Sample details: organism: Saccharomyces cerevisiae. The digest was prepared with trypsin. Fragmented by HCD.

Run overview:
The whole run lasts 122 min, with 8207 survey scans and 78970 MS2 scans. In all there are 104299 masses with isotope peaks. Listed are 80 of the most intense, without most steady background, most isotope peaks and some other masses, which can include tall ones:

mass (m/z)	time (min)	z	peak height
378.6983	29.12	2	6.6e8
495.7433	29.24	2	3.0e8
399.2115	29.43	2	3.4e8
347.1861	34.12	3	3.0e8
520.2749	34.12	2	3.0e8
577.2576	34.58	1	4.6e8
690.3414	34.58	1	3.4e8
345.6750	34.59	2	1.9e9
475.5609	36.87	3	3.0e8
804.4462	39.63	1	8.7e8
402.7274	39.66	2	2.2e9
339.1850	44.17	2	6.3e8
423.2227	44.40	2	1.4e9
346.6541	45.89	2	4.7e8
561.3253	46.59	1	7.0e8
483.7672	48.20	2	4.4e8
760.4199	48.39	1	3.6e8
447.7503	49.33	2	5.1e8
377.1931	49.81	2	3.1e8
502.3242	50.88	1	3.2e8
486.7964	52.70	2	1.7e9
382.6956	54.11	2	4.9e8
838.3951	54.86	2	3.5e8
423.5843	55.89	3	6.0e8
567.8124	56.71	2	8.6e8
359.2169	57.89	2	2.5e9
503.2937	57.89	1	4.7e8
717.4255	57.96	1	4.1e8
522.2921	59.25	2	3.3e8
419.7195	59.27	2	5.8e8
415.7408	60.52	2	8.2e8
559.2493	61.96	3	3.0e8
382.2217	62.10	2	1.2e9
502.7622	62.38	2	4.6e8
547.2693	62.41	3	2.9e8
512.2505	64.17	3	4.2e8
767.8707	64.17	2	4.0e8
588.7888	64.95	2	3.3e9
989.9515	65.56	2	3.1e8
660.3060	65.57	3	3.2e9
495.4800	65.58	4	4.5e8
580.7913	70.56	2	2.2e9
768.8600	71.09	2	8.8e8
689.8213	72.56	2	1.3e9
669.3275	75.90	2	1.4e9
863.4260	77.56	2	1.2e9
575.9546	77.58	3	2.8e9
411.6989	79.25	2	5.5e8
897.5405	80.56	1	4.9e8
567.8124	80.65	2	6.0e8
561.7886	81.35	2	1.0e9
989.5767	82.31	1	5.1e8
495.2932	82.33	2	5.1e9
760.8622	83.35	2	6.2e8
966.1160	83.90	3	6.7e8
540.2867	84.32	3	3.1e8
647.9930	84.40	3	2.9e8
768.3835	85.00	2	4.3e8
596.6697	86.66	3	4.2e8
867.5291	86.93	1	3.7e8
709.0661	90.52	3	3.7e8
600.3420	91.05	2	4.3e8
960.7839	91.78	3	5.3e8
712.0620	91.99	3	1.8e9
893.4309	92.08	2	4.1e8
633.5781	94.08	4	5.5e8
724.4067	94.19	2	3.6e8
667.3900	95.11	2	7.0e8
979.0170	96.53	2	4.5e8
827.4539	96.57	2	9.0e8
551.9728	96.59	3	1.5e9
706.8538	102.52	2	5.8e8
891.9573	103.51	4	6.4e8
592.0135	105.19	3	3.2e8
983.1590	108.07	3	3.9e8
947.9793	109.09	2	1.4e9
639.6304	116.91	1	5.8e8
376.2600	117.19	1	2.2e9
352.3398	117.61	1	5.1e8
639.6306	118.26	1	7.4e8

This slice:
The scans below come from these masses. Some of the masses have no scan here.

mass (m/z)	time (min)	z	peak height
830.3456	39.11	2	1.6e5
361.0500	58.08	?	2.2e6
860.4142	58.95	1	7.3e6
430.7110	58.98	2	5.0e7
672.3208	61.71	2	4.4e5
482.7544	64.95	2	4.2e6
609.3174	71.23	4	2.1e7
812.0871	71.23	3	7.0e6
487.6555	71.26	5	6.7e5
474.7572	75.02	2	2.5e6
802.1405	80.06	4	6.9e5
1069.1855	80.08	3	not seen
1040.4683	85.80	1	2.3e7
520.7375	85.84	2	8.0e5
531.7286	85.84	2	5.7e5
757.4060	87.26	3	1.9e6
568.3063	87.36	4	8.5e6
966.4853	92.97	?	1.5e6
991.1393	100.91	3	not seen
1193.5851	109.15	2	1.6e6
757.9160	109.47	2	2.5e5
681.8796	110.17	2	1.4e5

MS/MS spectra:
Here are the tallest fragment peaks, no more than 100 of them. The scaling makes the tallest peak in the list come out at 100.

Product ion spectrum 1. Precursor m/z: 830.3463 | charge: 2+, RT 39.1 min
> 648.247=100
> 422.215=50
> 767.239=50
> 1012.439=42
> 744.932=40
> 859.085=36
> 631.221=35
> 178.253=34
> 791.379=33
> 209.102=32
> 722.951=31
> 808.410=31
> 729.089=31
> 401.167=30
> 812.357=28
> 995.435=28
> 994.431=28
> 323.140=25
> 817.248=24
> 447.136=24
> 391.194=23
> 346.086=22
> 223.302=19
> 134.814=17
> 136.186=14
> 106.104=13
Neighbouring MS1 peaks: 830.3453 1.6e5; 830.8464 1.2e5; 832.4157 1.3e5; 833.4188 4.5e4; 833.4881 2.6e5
ID: AHNVSTSNNSPSTDND
Confidence in the match: 85%
Explained peaks:
648.247  y6+
209.102  b2+ +AH
323.140  b3+ +N
422.215  b4+ +V
1012.439  b10+
346.086  y3-NH3+
447.136  y4-NH3+
631.221  y6-NH3+
994.431  b10-H2O+
995.435  b10-NH3+
401.167  int PSTD

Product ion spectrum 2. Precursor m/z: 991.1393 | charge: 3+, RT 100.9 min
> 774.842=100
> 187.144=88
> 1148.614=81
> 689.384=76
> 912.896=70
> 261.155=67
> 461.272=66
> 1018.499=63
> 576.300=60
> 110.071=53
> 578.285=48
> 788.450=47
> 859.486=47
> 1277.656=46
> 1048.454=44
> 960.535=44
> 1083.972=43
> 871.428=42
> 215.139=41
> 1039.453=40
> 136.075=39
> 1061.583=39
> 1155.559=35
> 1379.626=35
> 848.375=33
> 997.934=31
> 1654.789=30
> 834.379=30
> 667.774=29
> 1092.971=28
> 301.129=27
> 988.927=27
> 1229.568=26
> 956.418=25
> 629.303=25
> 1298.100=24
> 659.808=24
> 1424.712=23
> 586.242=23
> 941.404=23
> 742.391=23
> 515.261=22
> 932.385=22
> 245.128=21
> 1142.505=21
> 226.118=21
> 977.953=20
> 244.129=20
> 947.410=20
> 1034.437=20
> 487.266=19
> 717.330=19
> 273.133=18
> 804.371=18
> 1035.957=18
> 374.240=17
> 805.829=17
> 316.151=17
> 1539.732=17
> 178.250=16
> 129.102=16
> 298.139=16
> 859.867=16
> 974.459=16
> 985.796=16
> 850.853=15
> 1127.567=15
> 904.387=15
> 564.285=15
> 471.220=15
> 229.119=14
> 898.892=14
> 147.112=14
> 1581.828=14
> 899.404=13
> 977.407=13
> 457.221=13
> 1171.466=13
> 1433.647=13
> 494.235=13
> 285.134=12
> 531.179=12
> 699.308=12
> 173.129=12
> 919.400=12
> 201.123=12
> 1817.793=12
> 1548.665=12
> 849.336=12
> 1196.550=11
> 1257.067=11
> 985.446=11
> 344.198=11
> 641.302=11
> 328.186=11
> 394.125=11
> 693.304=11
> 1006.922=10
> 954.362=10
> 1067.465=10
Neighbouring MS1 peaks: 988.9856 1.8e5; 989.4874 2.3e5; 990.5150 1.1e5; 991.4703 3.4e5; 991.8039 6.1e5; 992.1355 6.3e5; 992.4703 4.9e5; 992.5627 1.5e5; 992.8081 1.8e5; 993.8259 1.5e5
ID: TLYHNLEFHYNDFESTTAVLDSINK
Confidence in the match: 98%
Explained peaks:
147.112  y1+ +K
261.155  y2+ +N
374.240  y3+ +I
461.272  y4+ +S
576.300  y5+ +D
689.384  y6+ +L
788.450  y7+ +V
859.486  y8+ +A
960.535  y9+ +T
1061.583  y10+ +T
1148.614  y11+ +S
1277.656  y12+ +E
215.139  b2+ +TL
515.261  b4+ +YH
629.303  b5+ +N
742.391  b6+ +L
871.428  b7+ +E
1018.499  b8+ +F
1155.559  b9+ +H
578.285  b9++
659.808  b10++ +Y
129.102  y1-H2O+
244.129  y2-NH3+
947.410  b15-NH3++
997.934  b16-NH3++
1048.454  b17-NH3++
1083.972  b18-NH3++
187.144  a2+
487.266  a4+
1127.567  a9+
173.129  int SI-CO
201.123  int SI
229.119  int LD
273.133  int YH-CO
285.134  int FH
298.139  int LDS-H2O
301.129  int YH
316.151  int LDS
328.186  int VLD
494.235  int HNLE
110.071  H immonium
136.075  Y immonium

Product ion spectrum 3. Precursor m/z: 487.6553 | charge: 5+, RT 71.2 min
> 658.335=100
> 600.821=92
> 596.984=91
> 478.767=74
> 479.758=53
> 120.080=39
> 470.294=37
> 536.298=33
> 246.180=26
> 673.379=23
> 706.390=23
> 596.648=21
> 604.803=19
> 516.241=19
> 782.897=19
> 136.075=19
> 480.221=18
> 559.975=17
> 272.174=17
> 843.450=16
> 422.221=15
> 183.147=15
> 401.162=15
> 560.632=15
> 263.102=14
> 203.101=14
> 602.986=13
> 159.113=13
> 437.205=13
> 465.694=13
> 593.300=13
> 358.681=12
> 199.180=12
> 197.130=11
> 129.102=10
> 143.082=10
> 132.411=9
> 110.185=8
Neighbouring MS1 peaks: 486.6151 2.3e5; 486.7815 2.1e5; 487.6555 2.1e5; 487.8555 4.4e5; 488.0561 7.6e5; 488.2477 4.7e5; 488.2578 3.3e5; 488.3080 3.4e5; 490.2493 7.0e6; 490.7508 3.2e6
ID: STTEPIQLNNKHDLHLRPGTY
Confidence in the match: 90%
Explained peaks:
437.205  y4+
593.300  y5+ +R
706.390  y6+ +L
843.450  y7+ +H
422.221  y7++
478.767  y8++ +L
604.803  y10++ +HD
782.897  y13++ +NNK
559.975  y14+++ +L
401.162  b4-H2O+
136.075  Y immonium

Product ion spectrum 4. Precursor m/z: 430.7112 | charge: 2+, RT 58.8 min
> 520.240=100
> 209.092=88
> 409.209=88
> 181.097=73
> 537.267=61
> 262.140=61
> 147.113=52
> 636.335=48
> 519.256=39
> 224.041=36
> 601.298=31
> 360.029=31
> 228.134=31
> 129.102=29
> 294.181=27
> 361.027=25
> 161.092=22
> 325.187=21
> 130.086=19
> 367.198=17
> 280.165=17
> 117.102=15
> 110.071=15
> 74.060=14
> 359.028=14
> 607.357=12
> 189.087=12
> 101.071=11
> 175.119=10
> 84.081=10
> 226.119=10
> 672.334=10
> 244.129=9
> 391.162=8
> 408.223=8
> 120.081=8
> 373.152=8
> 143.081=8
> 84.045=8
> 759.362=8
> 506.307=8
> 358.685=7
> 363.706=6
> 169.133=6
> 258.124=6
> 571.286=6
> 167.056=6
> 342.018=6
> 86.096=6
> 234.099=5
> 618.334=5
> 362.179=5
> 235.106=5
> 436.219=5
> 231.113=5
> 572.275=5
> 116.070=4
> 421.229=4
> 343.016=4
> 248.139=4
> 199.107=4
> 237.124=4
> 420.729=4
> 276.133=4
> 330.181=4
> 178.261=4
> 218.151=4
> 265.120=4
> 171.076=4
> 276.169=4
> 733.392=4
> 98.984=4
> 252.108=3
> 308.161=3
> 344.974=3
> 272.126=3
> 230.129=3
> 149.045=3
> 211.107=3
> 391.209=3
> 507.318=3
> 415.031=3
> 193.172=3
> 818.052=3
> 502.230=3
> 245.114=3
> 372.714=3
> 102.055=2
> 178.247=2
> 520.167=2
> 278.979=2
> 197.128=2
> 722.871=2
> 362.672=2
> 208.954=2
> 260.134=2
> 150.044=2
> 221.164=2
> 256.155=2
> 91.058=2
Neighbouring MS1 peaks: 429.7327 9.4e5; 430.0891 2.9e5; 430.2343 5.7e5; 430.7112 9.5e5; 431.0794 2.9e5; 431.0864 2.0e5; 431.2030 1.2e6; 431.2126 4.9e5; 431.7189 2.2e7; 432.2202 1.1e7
ID: TSTYNFK
Confidence in the match: 99%
Explained peaks:
147.113  y1+ +K
294.181  y2+ +F
408.223  y3+ +N
571.286  y4+ +Y
672.334  y5+ +T
759.362  y6+ +S
189.087  b2+ +TS
129.102  y1-H2O+
130.086  y1-NH3+
276.169  y2-H2O+
171.076  b2-H2O+
272.126  b3-H2O+
74.060  a1+
161.092  a2+
262.140  a3+
84.081  K-NH3 immonium
120.081  F immonium

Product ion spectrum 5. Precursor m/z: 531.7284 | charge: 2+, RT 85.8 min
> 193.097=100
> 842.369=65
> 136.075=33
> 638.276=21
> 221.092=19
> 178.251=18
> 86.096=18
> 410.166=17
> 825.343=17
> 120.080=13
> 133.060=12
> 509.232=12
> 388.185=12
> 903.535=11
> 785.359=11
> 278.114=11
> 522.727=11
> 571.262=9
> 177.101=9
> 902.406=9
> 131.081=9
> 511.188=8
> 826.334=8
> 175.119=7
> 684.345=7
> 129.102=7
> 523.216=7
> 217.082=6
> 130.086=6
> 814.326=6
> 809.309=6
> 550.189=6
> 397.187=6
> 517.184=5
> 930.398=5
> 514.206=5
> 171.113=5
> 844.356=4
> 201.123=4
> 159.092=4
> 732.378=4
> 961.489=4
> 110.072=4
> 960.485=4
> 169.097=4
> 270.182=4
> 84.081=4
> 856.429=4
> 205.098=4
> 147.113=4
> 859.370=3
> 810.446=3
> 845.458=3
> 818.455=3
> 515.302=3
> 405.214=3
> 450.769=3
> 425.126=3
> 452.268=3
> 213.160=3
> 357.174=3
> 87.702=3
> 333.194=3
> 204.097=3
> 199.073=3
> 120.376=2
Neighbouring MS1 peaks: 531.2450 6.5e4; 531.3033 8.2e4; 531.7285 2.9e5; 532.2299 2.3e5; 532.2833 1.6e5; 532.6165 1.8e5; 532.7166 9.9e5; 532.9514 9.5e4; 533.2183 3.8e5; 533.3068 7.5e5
ID: GYGFEVPSAN with a sodium ion in place of a proton (+21.982 Da) (unlocalised)
Confidence in the match: 90%
Explained peaks:
133.060  y1+ +N
204.097  y2+ +A
388.185  y4+ +PS
638.276  y6+ +E[Cation:Na]V
785.359  y7+ +F
842.369  y8+ +G
221.092  b2+ +GY
278.114  b3+ +G
859.370  b8+
930.398  b9+ +A
825.343  y8-NH3+
193.097  a2+
902.406  a9+
522.727  precursor-H2O++
523.216  precursor-NH3++
177.101  int GF-CO
205.098  int GF
120.080  F immonium
136.075  Y immonium

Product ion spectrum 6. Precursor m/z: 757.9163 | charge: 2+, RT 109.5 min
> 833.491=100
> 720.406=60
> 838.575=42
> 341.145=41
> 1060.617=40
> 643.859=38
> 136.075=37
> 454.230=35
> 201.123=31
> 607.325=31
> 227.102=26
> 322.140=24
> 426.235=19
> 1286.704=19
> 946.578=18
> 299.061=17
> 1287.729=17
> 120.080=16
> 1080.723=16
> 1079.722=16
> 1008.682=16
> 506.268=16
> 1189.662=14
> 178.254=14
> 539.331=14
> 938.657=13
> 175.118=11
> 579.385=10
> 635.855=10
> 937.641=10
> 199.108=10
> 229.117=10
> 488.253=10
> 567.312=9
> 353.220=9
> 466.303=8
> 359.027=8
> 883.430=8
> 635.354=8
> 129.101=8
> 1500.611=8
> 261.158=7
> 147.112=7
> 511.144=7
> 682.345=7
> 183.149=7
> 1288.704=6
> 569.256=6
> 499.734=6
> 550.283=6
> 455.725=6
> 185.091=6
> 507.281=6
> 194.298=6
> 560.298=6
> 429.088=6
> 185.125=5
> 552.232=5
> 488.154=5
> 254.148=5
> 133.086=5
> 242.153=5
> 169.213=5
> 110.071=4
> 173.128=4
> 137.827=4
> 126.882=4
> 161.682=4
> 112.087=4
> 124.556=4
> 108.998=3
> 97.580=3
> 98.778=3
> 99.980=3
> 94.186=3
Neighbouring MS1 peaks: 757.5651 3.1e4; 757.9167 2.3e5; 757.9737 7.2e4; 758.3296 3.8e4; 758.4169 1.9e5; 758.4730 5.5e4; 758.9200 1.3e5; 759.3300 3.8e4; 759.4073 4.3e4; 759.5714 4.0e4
ID: DLPENIILTSLMR
Confidence in the match: 99%
Explained peaks:
175.118  y1+ +R
506.268  y4+ +SLM
607.325  y5+ +T
720.406  y6+ +L
833.491  y7+ +I
946.578  y8+ +I
1060.617  y9+ +N
1189.662  y10+ +E
1286.704  y11+ +P
643.859  y11++
229.117  b2+ +DL
569.256  b5+ +PEN
682.345  b6+ +I
635.354  y11-NH3++
552.232  b5-NH3+
201.123  a2+
341.145  int PEN
454.230  int LPEN
567.312  int PENII
112.087  R-NH3 immonium
635.855  y11-NH3++ isotope

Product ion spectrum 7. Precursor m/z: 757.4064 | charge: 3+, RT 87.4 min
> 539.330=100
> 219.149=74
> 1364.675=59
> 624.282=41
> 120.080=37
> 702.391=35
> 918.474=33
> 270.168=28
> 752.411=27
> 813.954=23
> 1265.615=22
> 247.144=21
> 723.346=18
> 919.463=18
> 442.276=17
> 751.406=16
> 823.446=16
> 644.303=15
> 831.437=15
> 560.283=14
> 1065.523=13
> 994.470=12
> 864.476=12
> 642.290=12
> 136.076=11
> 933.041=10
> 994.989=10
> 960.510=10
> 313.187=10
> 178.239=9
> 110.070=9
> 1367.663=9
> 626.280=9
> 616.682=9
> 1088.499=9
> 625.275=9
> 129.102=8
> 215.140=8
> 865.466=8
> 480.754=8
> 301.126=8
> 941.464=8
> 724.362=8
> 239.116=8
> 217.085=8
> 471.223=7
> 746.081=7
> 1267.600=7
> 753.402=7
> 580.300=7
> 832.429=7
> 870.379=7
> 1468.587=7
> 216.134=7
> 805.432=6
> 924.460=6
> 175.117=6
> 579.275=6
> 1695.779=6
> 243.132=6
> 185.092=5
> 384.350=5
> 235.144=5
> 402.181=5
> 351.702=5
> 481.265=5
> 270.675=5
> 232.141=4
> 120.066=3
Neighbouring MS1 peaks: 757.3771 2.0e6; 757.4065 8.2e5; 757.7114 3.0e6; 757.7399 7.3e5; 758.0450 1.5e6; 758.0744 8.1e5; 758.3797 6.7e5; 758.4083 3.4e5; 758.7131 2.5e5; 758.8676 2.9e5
ID: EIYHTPLLELTHAAQLQHR
Confidence in the match: 90%
Explained peaks:
175.117  y1+ +R
752.411  y6+
823.446  y7+ +A
960.510  y8+ +H
480.754  y8++
813.954  y14++
864.476  y15++ +T
243.132  b2+ +EI
644.303  b5+ +YHT
805.432  y14-NH3++
626.280  b5-H2O+
723.346  b6-H2O+
215.140  a2+
751.406  precursor-H2O+++
110.070  H immonium
136.076  Y immonium

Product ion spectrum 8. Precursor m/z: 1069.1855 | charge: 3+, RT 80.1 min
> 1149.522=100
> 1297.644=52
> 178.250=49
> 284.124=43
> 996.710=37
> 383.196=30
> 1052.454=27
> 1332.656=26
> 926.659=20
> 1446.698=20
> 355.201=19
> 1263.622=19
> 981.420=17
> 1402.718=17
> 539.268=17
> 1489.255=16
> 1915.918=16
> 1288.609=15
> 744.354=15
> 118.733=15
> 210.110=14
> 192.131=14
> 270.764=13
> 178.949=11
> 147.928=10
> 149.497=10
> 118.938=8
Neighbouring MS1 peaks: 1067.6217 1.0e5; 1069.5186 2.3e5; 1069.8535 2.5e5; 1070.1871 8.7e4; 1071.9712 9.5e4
ID: ASAPGEVPQIAVSNHGDEAIIPASAYSDSSHK
Confidence in the match: 60%
Explained peaks:
981.420  y9+
1052.454  y10+ +A
1149.522  y11+ +P
1446.698  y14+ +AII
1297.644  y25++
1288.609  y25-H2O++
284.124  int PGE

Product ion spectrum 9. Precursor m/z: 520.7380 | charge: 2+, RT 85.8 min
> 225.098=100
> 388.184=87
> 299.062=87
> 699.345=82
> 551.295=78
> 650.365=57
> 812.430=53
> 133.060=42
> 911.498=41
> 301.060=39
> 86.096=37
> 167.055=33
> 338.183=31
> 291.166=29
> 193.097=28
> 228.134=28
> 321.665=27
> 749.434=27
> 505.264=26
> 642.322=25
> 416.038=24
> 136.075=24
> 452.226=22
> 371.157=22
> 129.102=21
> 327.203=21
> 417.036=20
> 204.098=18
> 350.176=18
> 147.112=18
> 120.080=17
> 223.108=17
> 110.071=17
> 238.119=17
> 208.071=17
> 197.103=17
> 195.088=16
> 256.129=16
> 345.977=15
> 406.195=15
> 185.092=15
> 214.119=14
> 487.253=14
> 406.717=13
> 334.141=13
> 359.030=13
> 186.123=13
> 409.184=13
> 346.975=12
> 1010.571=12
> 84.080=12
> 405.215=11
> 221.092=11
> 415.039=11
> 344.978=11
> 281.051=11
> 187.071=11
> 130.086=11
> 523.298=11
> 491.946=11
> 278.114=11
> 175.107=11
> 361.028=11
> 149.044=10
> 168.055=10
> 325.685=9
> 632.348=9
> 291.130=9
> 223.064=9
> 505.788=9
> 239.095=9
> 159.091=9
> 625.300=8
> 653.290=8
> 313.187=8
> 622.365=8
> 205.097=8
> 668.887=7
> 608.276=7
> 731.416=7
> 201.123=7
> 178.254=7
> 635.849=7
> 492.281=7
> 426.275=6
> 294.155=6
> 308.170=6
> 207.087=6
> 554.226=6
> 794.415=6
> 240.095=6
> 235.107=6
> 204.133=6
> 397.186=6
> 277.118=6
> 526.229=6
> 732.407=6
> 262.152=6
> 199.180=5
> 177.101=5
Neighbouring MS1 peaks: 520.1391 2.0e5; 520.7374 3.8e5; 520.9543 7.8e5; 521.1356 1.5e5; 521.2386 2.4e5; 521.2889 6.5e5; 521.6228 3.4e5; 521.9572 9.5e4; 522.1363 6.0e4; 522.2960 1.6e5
Against scan 5, the neutral mass is about 21.98 Da lighter. Recurring here: scan 5's b2+, b3+, y1+, y2+ and y4+.
ID: GYGFEVPSAN
Confidence in the match: 99%
Explained peaks:
133.060  y1+ +N
204.098  y2+ +A
291.130  y3+ +S
388.184  y4+ +P
487.253  y5+ +V
221.092  b2+ +GY
278.114  b3+ +G
554.226  b5+ +FE
653.290  b6+ +V
187.071  y2-NH3+
371.157  y4-NH3+
193.097  a2+
526.229  a5+
625.300  a6+
120.080  F immonium
136.075  Y immonium

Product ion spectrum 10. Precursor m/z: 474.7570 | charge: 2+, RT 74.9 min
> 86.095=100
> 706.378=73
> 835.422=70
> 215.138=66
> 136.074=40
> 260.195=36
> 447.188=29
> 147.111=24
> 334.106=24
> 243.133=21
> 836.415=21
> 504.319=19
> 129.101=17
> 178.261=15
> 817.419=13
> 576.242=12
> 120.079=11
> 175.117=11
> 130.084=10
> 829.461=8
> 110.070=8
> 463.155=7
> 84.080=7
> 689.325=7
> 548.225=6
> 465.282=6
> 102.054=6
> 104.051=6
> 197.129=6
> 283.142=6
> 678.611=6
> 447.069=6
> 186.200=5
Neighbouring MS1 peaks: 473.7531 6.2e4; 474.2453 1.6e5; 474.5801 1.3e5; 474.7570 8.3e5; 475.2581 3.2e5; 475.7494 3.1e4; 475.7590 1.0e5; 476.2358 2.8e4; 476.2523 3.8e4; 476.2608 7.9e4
ID: IESDMLIK
Confidence in the match: 99%
Explained peaks:
147.111  y1+ +K
260.195  y2+ +I
504.319  y4+ +ML
706.378  y6+ +SD
835.422  y7+ +E
243.133  b2+ +IE
576.242  b5+ +SDM
689.325  b6+ +L
129.101  y1-H2O+
130.084  y1-NH3+
817.419  y7-H2O+
215.138  a2+
334.106  int SDM
447.188  int SDML
84.080  K-NH3 immonium
86.095  L/I immonium
102.054  E immonium
104.051  M immonium

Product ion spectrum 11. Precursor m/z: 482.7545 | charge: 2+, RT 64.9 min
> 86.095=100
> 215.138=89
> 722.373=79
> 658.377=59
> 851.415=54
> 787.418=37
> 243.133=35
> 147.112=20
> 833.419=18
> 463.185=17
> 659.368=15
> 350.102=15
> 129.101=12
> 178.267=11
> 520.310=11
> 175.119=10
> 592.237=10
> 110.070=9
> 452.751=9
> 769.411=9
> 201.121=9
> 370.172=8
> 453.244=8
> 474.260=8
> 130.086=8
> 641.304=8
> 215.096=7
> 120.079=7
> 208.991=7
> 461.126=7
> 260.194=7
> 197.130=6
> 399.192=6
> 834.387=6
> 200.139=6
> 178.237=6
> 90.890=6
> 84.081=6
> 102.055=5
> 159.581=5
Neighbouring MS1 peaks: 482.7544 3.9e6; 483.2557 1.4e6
Against scan 10, this peptide measures about 16.00 Da heavier. Shared peaks include that scan's b2+, y1+ and y2+. Moved by the same mass: scan 10's b5+ to 592.237, y4+ to 520.310, y6+ to 722.373, y7+ to 851.415.
ID: IESDM[Oxidation]LIK
Confidence in the match: 99%
Explained peaks:
147.112  y1+ +K
260.194  y2+ +I
520.310  y4+ +M[Oxidation]L
722.373  y6+ +SD
851.415  y7+ +E
243.133  b2+ +IE
592.237  b5+ +SDM[Oxidation]
129.101  y1-H2O+
130.086  y1-NH3+
658.377  y6-CH4SO+
787.418  y7-CH4SO+
833.419  y7-H2O+
834.387  y7-NH3+
215.138  a2+
350.102  int SDM[Oxidation]
463.185  int SDM[Oxidation]L
84.081  K-NH3 immonium
86.095  L/I immonium
102.055  E immonium

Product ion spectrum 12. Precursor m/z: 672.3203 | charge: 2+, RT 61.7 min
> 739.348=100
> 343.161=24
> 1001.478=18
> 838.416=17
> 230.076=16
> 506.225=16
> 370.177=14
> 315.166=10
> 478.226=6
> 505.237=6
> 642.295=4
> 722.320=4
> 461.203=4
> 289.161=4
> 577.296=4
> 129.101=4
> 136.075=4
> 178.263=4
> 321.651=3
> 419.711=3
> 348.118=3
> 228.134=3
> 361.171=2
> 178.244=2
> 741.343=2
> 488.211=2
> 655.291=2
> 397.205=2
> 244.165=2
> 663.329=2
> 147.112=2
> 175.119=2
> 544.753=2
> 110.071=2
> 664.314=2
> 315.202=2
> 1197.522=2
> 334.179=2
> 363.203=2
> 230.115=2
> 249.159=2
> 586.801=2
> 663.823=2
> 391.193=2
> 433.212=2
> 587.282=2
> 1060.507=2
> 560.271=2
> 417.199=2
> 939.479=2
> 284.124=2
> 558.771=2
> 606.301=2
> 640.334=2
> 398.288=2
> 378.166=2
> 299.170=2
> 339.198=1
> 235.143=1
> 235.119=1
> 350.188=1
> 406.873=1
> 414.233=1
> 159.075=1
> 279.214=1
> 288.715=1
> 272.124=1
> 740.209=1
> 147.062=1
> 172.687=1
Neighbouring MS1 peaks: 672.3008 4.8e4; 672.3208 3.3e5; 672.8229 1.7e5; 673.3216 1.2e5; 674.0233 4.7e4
ID: DGGLYVPHSENR
Confidence in the match: 99%
Explained peaks:
175.119  y1+ +R
289.161  y2+ +N
505.237  y4+ +SE
642.295  y5+ +H
739.348  y6+ +P
370.177  y6++
838.416  y7+ +V
419.711  y7++
1001.478  y8+ +Y
230.076  b3+ +DGG
343.161  b4+ +L
506.225  b5+ +Y
722.320  y6-NH3+
361.171  y6-H2O++
577.296  y10-H2O++
488.211  b5-H2O+
587.282  b6-H2O+
315.166  a4+
478.226  a5+
228.134  int GGL
235.119  int PH
110.071  H immonium
136.075  Y immonium

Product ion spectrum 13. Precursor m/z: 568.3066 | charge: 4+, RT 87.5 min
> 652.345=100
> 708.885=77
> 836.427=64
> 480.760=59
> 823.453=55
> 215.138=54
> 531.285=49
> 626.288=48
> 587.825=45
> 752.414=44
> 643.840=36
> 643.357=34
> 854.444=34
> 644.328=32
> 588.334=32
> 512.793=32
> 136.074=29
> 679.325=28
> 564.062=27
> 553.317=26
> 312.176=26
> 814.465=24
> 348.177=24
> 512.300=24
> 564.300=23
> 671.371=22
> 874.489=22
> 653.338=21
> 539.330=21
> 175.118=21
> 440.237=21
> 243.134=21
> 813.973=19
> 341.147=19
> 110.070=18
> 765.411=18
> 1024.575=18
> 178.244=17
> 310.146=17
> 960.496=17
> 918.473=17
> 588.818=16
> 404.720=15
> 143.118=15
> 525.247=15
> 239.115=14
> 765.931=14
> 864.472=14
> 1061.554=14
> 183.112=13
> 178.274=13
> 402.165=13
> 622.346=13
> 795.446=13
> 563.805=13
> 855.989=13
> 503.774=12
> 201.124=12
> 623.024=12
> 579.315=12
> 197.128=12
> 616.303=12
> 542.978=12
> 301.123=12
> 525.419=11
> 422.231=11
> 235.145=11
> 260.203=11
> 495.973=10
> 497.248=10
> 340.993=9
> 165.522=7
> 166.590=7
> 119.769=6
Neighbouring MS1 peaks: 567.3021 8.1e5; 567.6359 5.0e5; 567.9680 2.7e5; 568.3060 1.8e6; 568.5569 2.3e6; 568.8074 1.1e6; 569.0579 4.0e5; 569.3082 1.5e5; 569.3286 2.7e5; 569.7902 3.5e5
The same neutral mass as scan 7, at another charge and at about the same time. Shared peaks include that scan's b2+, y1+, y6+, y7+, y8+, y8++, y14++ and y15++.
ID: EIYHTPLLELTHAAQLQHR
Confidence in the match: 99%
Explained peaks:
175.118  y1+ +R
312.176  y2+ +H
440.237  y3+ +Q
553.317  y4+ +L
752.414  y6+ +AQ
823.453  y7+ +A
960.496  y8+ +H
480.760  y8++
1061.554  y9+ +T
531.285  y9++
587.825  y10++ +L
652.345  y11++ +E
708.885  y12++ +L
813.973  y14++ +PL
542.978  y14+++
864.472  y15++ +T
622.346  y16+++ +H
243.134  b2+ +EI
854.444  b7+
579.315  y10-NH3++
643.840  y11-NH3++
525.247  b4-H2O+
626.288  b5-H2O+
836.427  b7-H2O+
215.138  a2+
563.805  precursor-H2O++++
239.115  int HT
110.070  H immonium
136.074  Y immonium

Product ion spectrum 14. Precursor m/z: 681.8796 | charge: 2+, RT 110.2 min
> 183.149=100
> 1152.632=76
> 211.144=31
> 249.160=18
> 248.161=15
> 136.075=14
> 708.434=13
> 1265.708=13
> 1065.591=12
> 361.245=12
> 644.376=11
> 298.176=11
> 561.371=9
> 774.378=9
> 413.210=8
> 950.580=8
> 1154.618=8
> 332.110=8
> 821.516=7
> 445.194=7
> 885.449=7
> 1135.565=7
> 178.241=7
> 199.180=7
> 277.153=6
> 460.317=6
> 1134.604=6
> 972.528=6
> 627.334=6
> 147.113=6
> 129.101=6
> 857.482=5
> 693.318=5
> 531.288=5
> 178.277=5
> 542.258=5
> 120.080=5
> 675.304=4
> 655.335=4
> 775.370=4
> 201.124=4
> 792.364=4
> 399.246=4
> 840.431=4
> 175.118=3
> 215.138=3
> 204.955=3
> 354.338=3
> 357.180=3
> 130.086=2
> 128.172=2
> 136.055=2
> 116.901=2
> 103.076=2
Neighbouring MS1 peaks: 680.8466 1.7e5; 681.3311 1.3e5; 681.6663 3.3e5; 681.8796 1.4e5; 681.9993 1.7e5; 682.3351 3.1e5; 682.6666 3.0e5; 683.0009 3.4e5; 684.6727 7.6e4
ID: PISDELFTVLTK
Confidence in the match: 99%
Explained peaks:
147.113  y1+ +K
248.161  y2+ +T
361.245  y3+ +L
460.317  y4+ +V
561.371  y5+ +T
708.434  y6+ +F
821.516  y7+ +L
950.580  y8+ +E
1065.591  y9+ +D
1152.632  y10+ +S
1265.708  y11+ +I
211.144  b2+ +PI
298.176  b3+ +S
413.210  b4+ +D
542.258  b5+ +E
655.335  b6+ +L
130.086  y1-NH3+
1134.604  y10-H2O+
885.449  b8-H2O+
183.149  a2+
201.124  int IS
332.110  int SDE
445.194  int ISDE
120.080  F immonium

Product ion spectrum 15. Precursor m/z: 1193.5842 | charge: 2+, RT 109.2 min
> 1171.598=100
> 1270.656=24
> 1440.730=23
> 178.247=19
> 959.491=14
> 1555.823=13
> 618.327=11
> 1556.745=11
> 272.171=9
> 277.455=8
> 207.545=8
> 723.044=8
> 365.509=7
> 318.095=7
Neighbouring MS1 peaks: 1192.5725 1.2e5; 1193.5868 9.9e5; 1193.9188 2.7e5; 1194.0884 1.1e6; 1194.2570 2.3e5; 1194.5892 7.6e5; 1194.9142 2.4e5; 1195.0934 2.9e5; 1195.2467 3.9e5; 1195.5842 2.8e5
ID: SDDVEATLDGLVPDLLDENISR
Confidence in the match: 60%
Explained peaks:
618.327  y5+
1171.598  y10+
1270.656  y11+ +V
1555.823  y14+ +DGL
318.095  b3+ +SDD

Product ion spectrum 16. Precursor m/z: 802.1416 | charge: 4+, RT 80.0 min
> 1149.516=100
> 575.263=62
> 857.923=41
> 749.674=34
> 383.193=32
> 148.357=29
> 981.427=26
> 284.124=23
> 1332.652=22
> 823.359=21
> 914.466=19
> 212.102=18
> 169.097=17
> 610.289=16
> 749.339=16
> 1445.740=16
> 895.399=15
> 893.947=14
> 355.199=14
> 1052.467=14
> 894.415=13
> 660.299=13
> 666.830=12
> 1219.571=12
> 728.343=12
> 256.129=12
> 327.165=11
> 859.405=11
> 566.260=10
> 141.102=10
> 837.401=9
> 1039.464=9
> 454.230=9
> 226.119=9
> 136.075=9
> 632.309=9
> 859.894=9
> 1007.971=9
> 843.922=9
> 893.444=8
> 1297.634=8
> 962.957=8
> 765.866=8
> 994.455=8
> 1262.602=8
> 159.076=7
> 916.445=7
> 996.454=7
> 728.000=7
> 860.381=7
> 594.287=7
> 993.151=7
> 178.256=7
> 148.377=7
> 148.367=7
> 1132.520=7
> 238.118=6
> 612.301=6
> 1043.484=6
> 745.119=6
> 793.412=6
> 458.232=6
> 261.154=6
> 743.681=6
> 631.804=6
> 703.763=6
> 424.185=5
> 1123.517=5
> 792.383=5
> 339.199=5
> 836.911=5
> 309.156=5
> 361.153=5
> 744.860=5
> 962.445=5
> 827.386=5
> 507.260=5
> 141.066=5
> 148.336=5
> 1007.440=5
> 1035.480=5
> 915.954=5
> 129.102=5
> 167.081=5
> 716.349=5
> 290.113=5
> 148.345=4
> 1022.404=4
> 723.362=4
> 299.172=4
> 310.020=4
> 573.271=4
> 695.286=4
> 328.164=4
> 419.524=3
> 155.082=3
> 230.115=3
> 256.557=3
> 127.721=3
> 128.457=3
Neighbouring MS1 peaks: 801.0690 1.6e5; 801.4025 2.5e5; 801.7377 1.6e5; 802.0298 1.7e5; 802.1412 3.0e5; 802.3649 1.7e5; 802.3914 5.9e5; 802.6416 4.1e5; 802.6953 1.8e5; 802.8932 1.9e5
ID: ASAPGEVPQIAVSNHGDEAIIPASAYSDSSHK
Confidence in the match: 90%
Explained peaks:
458.232  y4+
573.271  y5+ +D
660.299  y6+ +S
823.359  y7+ +Y
981.427  y9+ +SA
1052.467  y10+ +A
1149.516  y11+ +P
575.263  y11++
1262.602  y12+ +I
631.804  y12++
1043.484  y20++
1297.634  y25++
744.860  y29++++
159.076  b2+ +AS
230.115  b3+ +A
327.165  b4+ +P
612.301  b7+ +GEV
837.401  b9+ +PQ
129.102  y1-H2O+
566.260  y11-H2O++
836.911  y16-H2O++
141.066  b2-H2O+
212.102  b3-H2O+
309.156  b4-H2O+
594.287  b7-H2O+
299.172  a4+
226.119  int APG
238.118  int SAP-H2O
256.129  int SAP
284.124  int PGE
383.193  int PGEV
454.230  int EVPQ
136.075  Y immonium

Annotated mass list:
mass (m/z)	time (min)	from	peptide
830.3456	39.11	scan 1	AHNVSTSNNSPSTDND
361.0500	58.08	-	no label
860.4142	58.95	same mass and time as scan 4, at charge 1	TSTYNFK
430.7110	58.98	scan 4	TSTYNFK
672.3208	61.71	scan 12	DGGLYVPHSENR
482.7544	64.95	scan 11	IESDM[Oxidation]LIK
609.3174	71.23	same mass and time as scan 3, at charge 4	STTEPIQLNNKHDLHLRPGTY
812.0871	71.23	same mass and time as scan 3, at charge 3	STTEPIQLNNKHDLHLRPGTY
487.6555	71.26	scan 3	STTEPIQLNNKHDLHLRPGTY
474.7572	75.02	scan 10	IESDMLIK
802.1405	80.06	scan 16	ASAPGEVPQIAVSNHGDEAIIPASAYSDSSHK
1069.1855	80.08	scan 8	ASAPGEVPQIAVSNHGDEAIIPASAYSDSSHK (uncertain)
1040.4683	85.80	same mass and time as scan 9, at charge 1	GYGFEVPSAN
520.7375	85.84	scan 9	GYGFEVPSAN
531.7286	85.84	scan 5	GYGFEVPSAN, carrying a sodium ion in place of a proton (+21.982 Da) at an undetermined site
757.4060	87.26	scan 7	EIYHTPLLELTHAAQLQHR
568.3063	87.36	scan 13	EIYHTPLLELTHAAQLQHR
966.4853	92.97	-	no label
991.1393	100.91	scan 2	TLYHNLEFHYNDFESTTAVLDSINK
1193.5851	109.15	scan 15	SDDVEATLDGLVPDLLDENISR (uncertain)
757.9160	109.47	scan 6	DLPENIILTSLMR
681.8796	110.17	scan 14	PISDELFTVLTK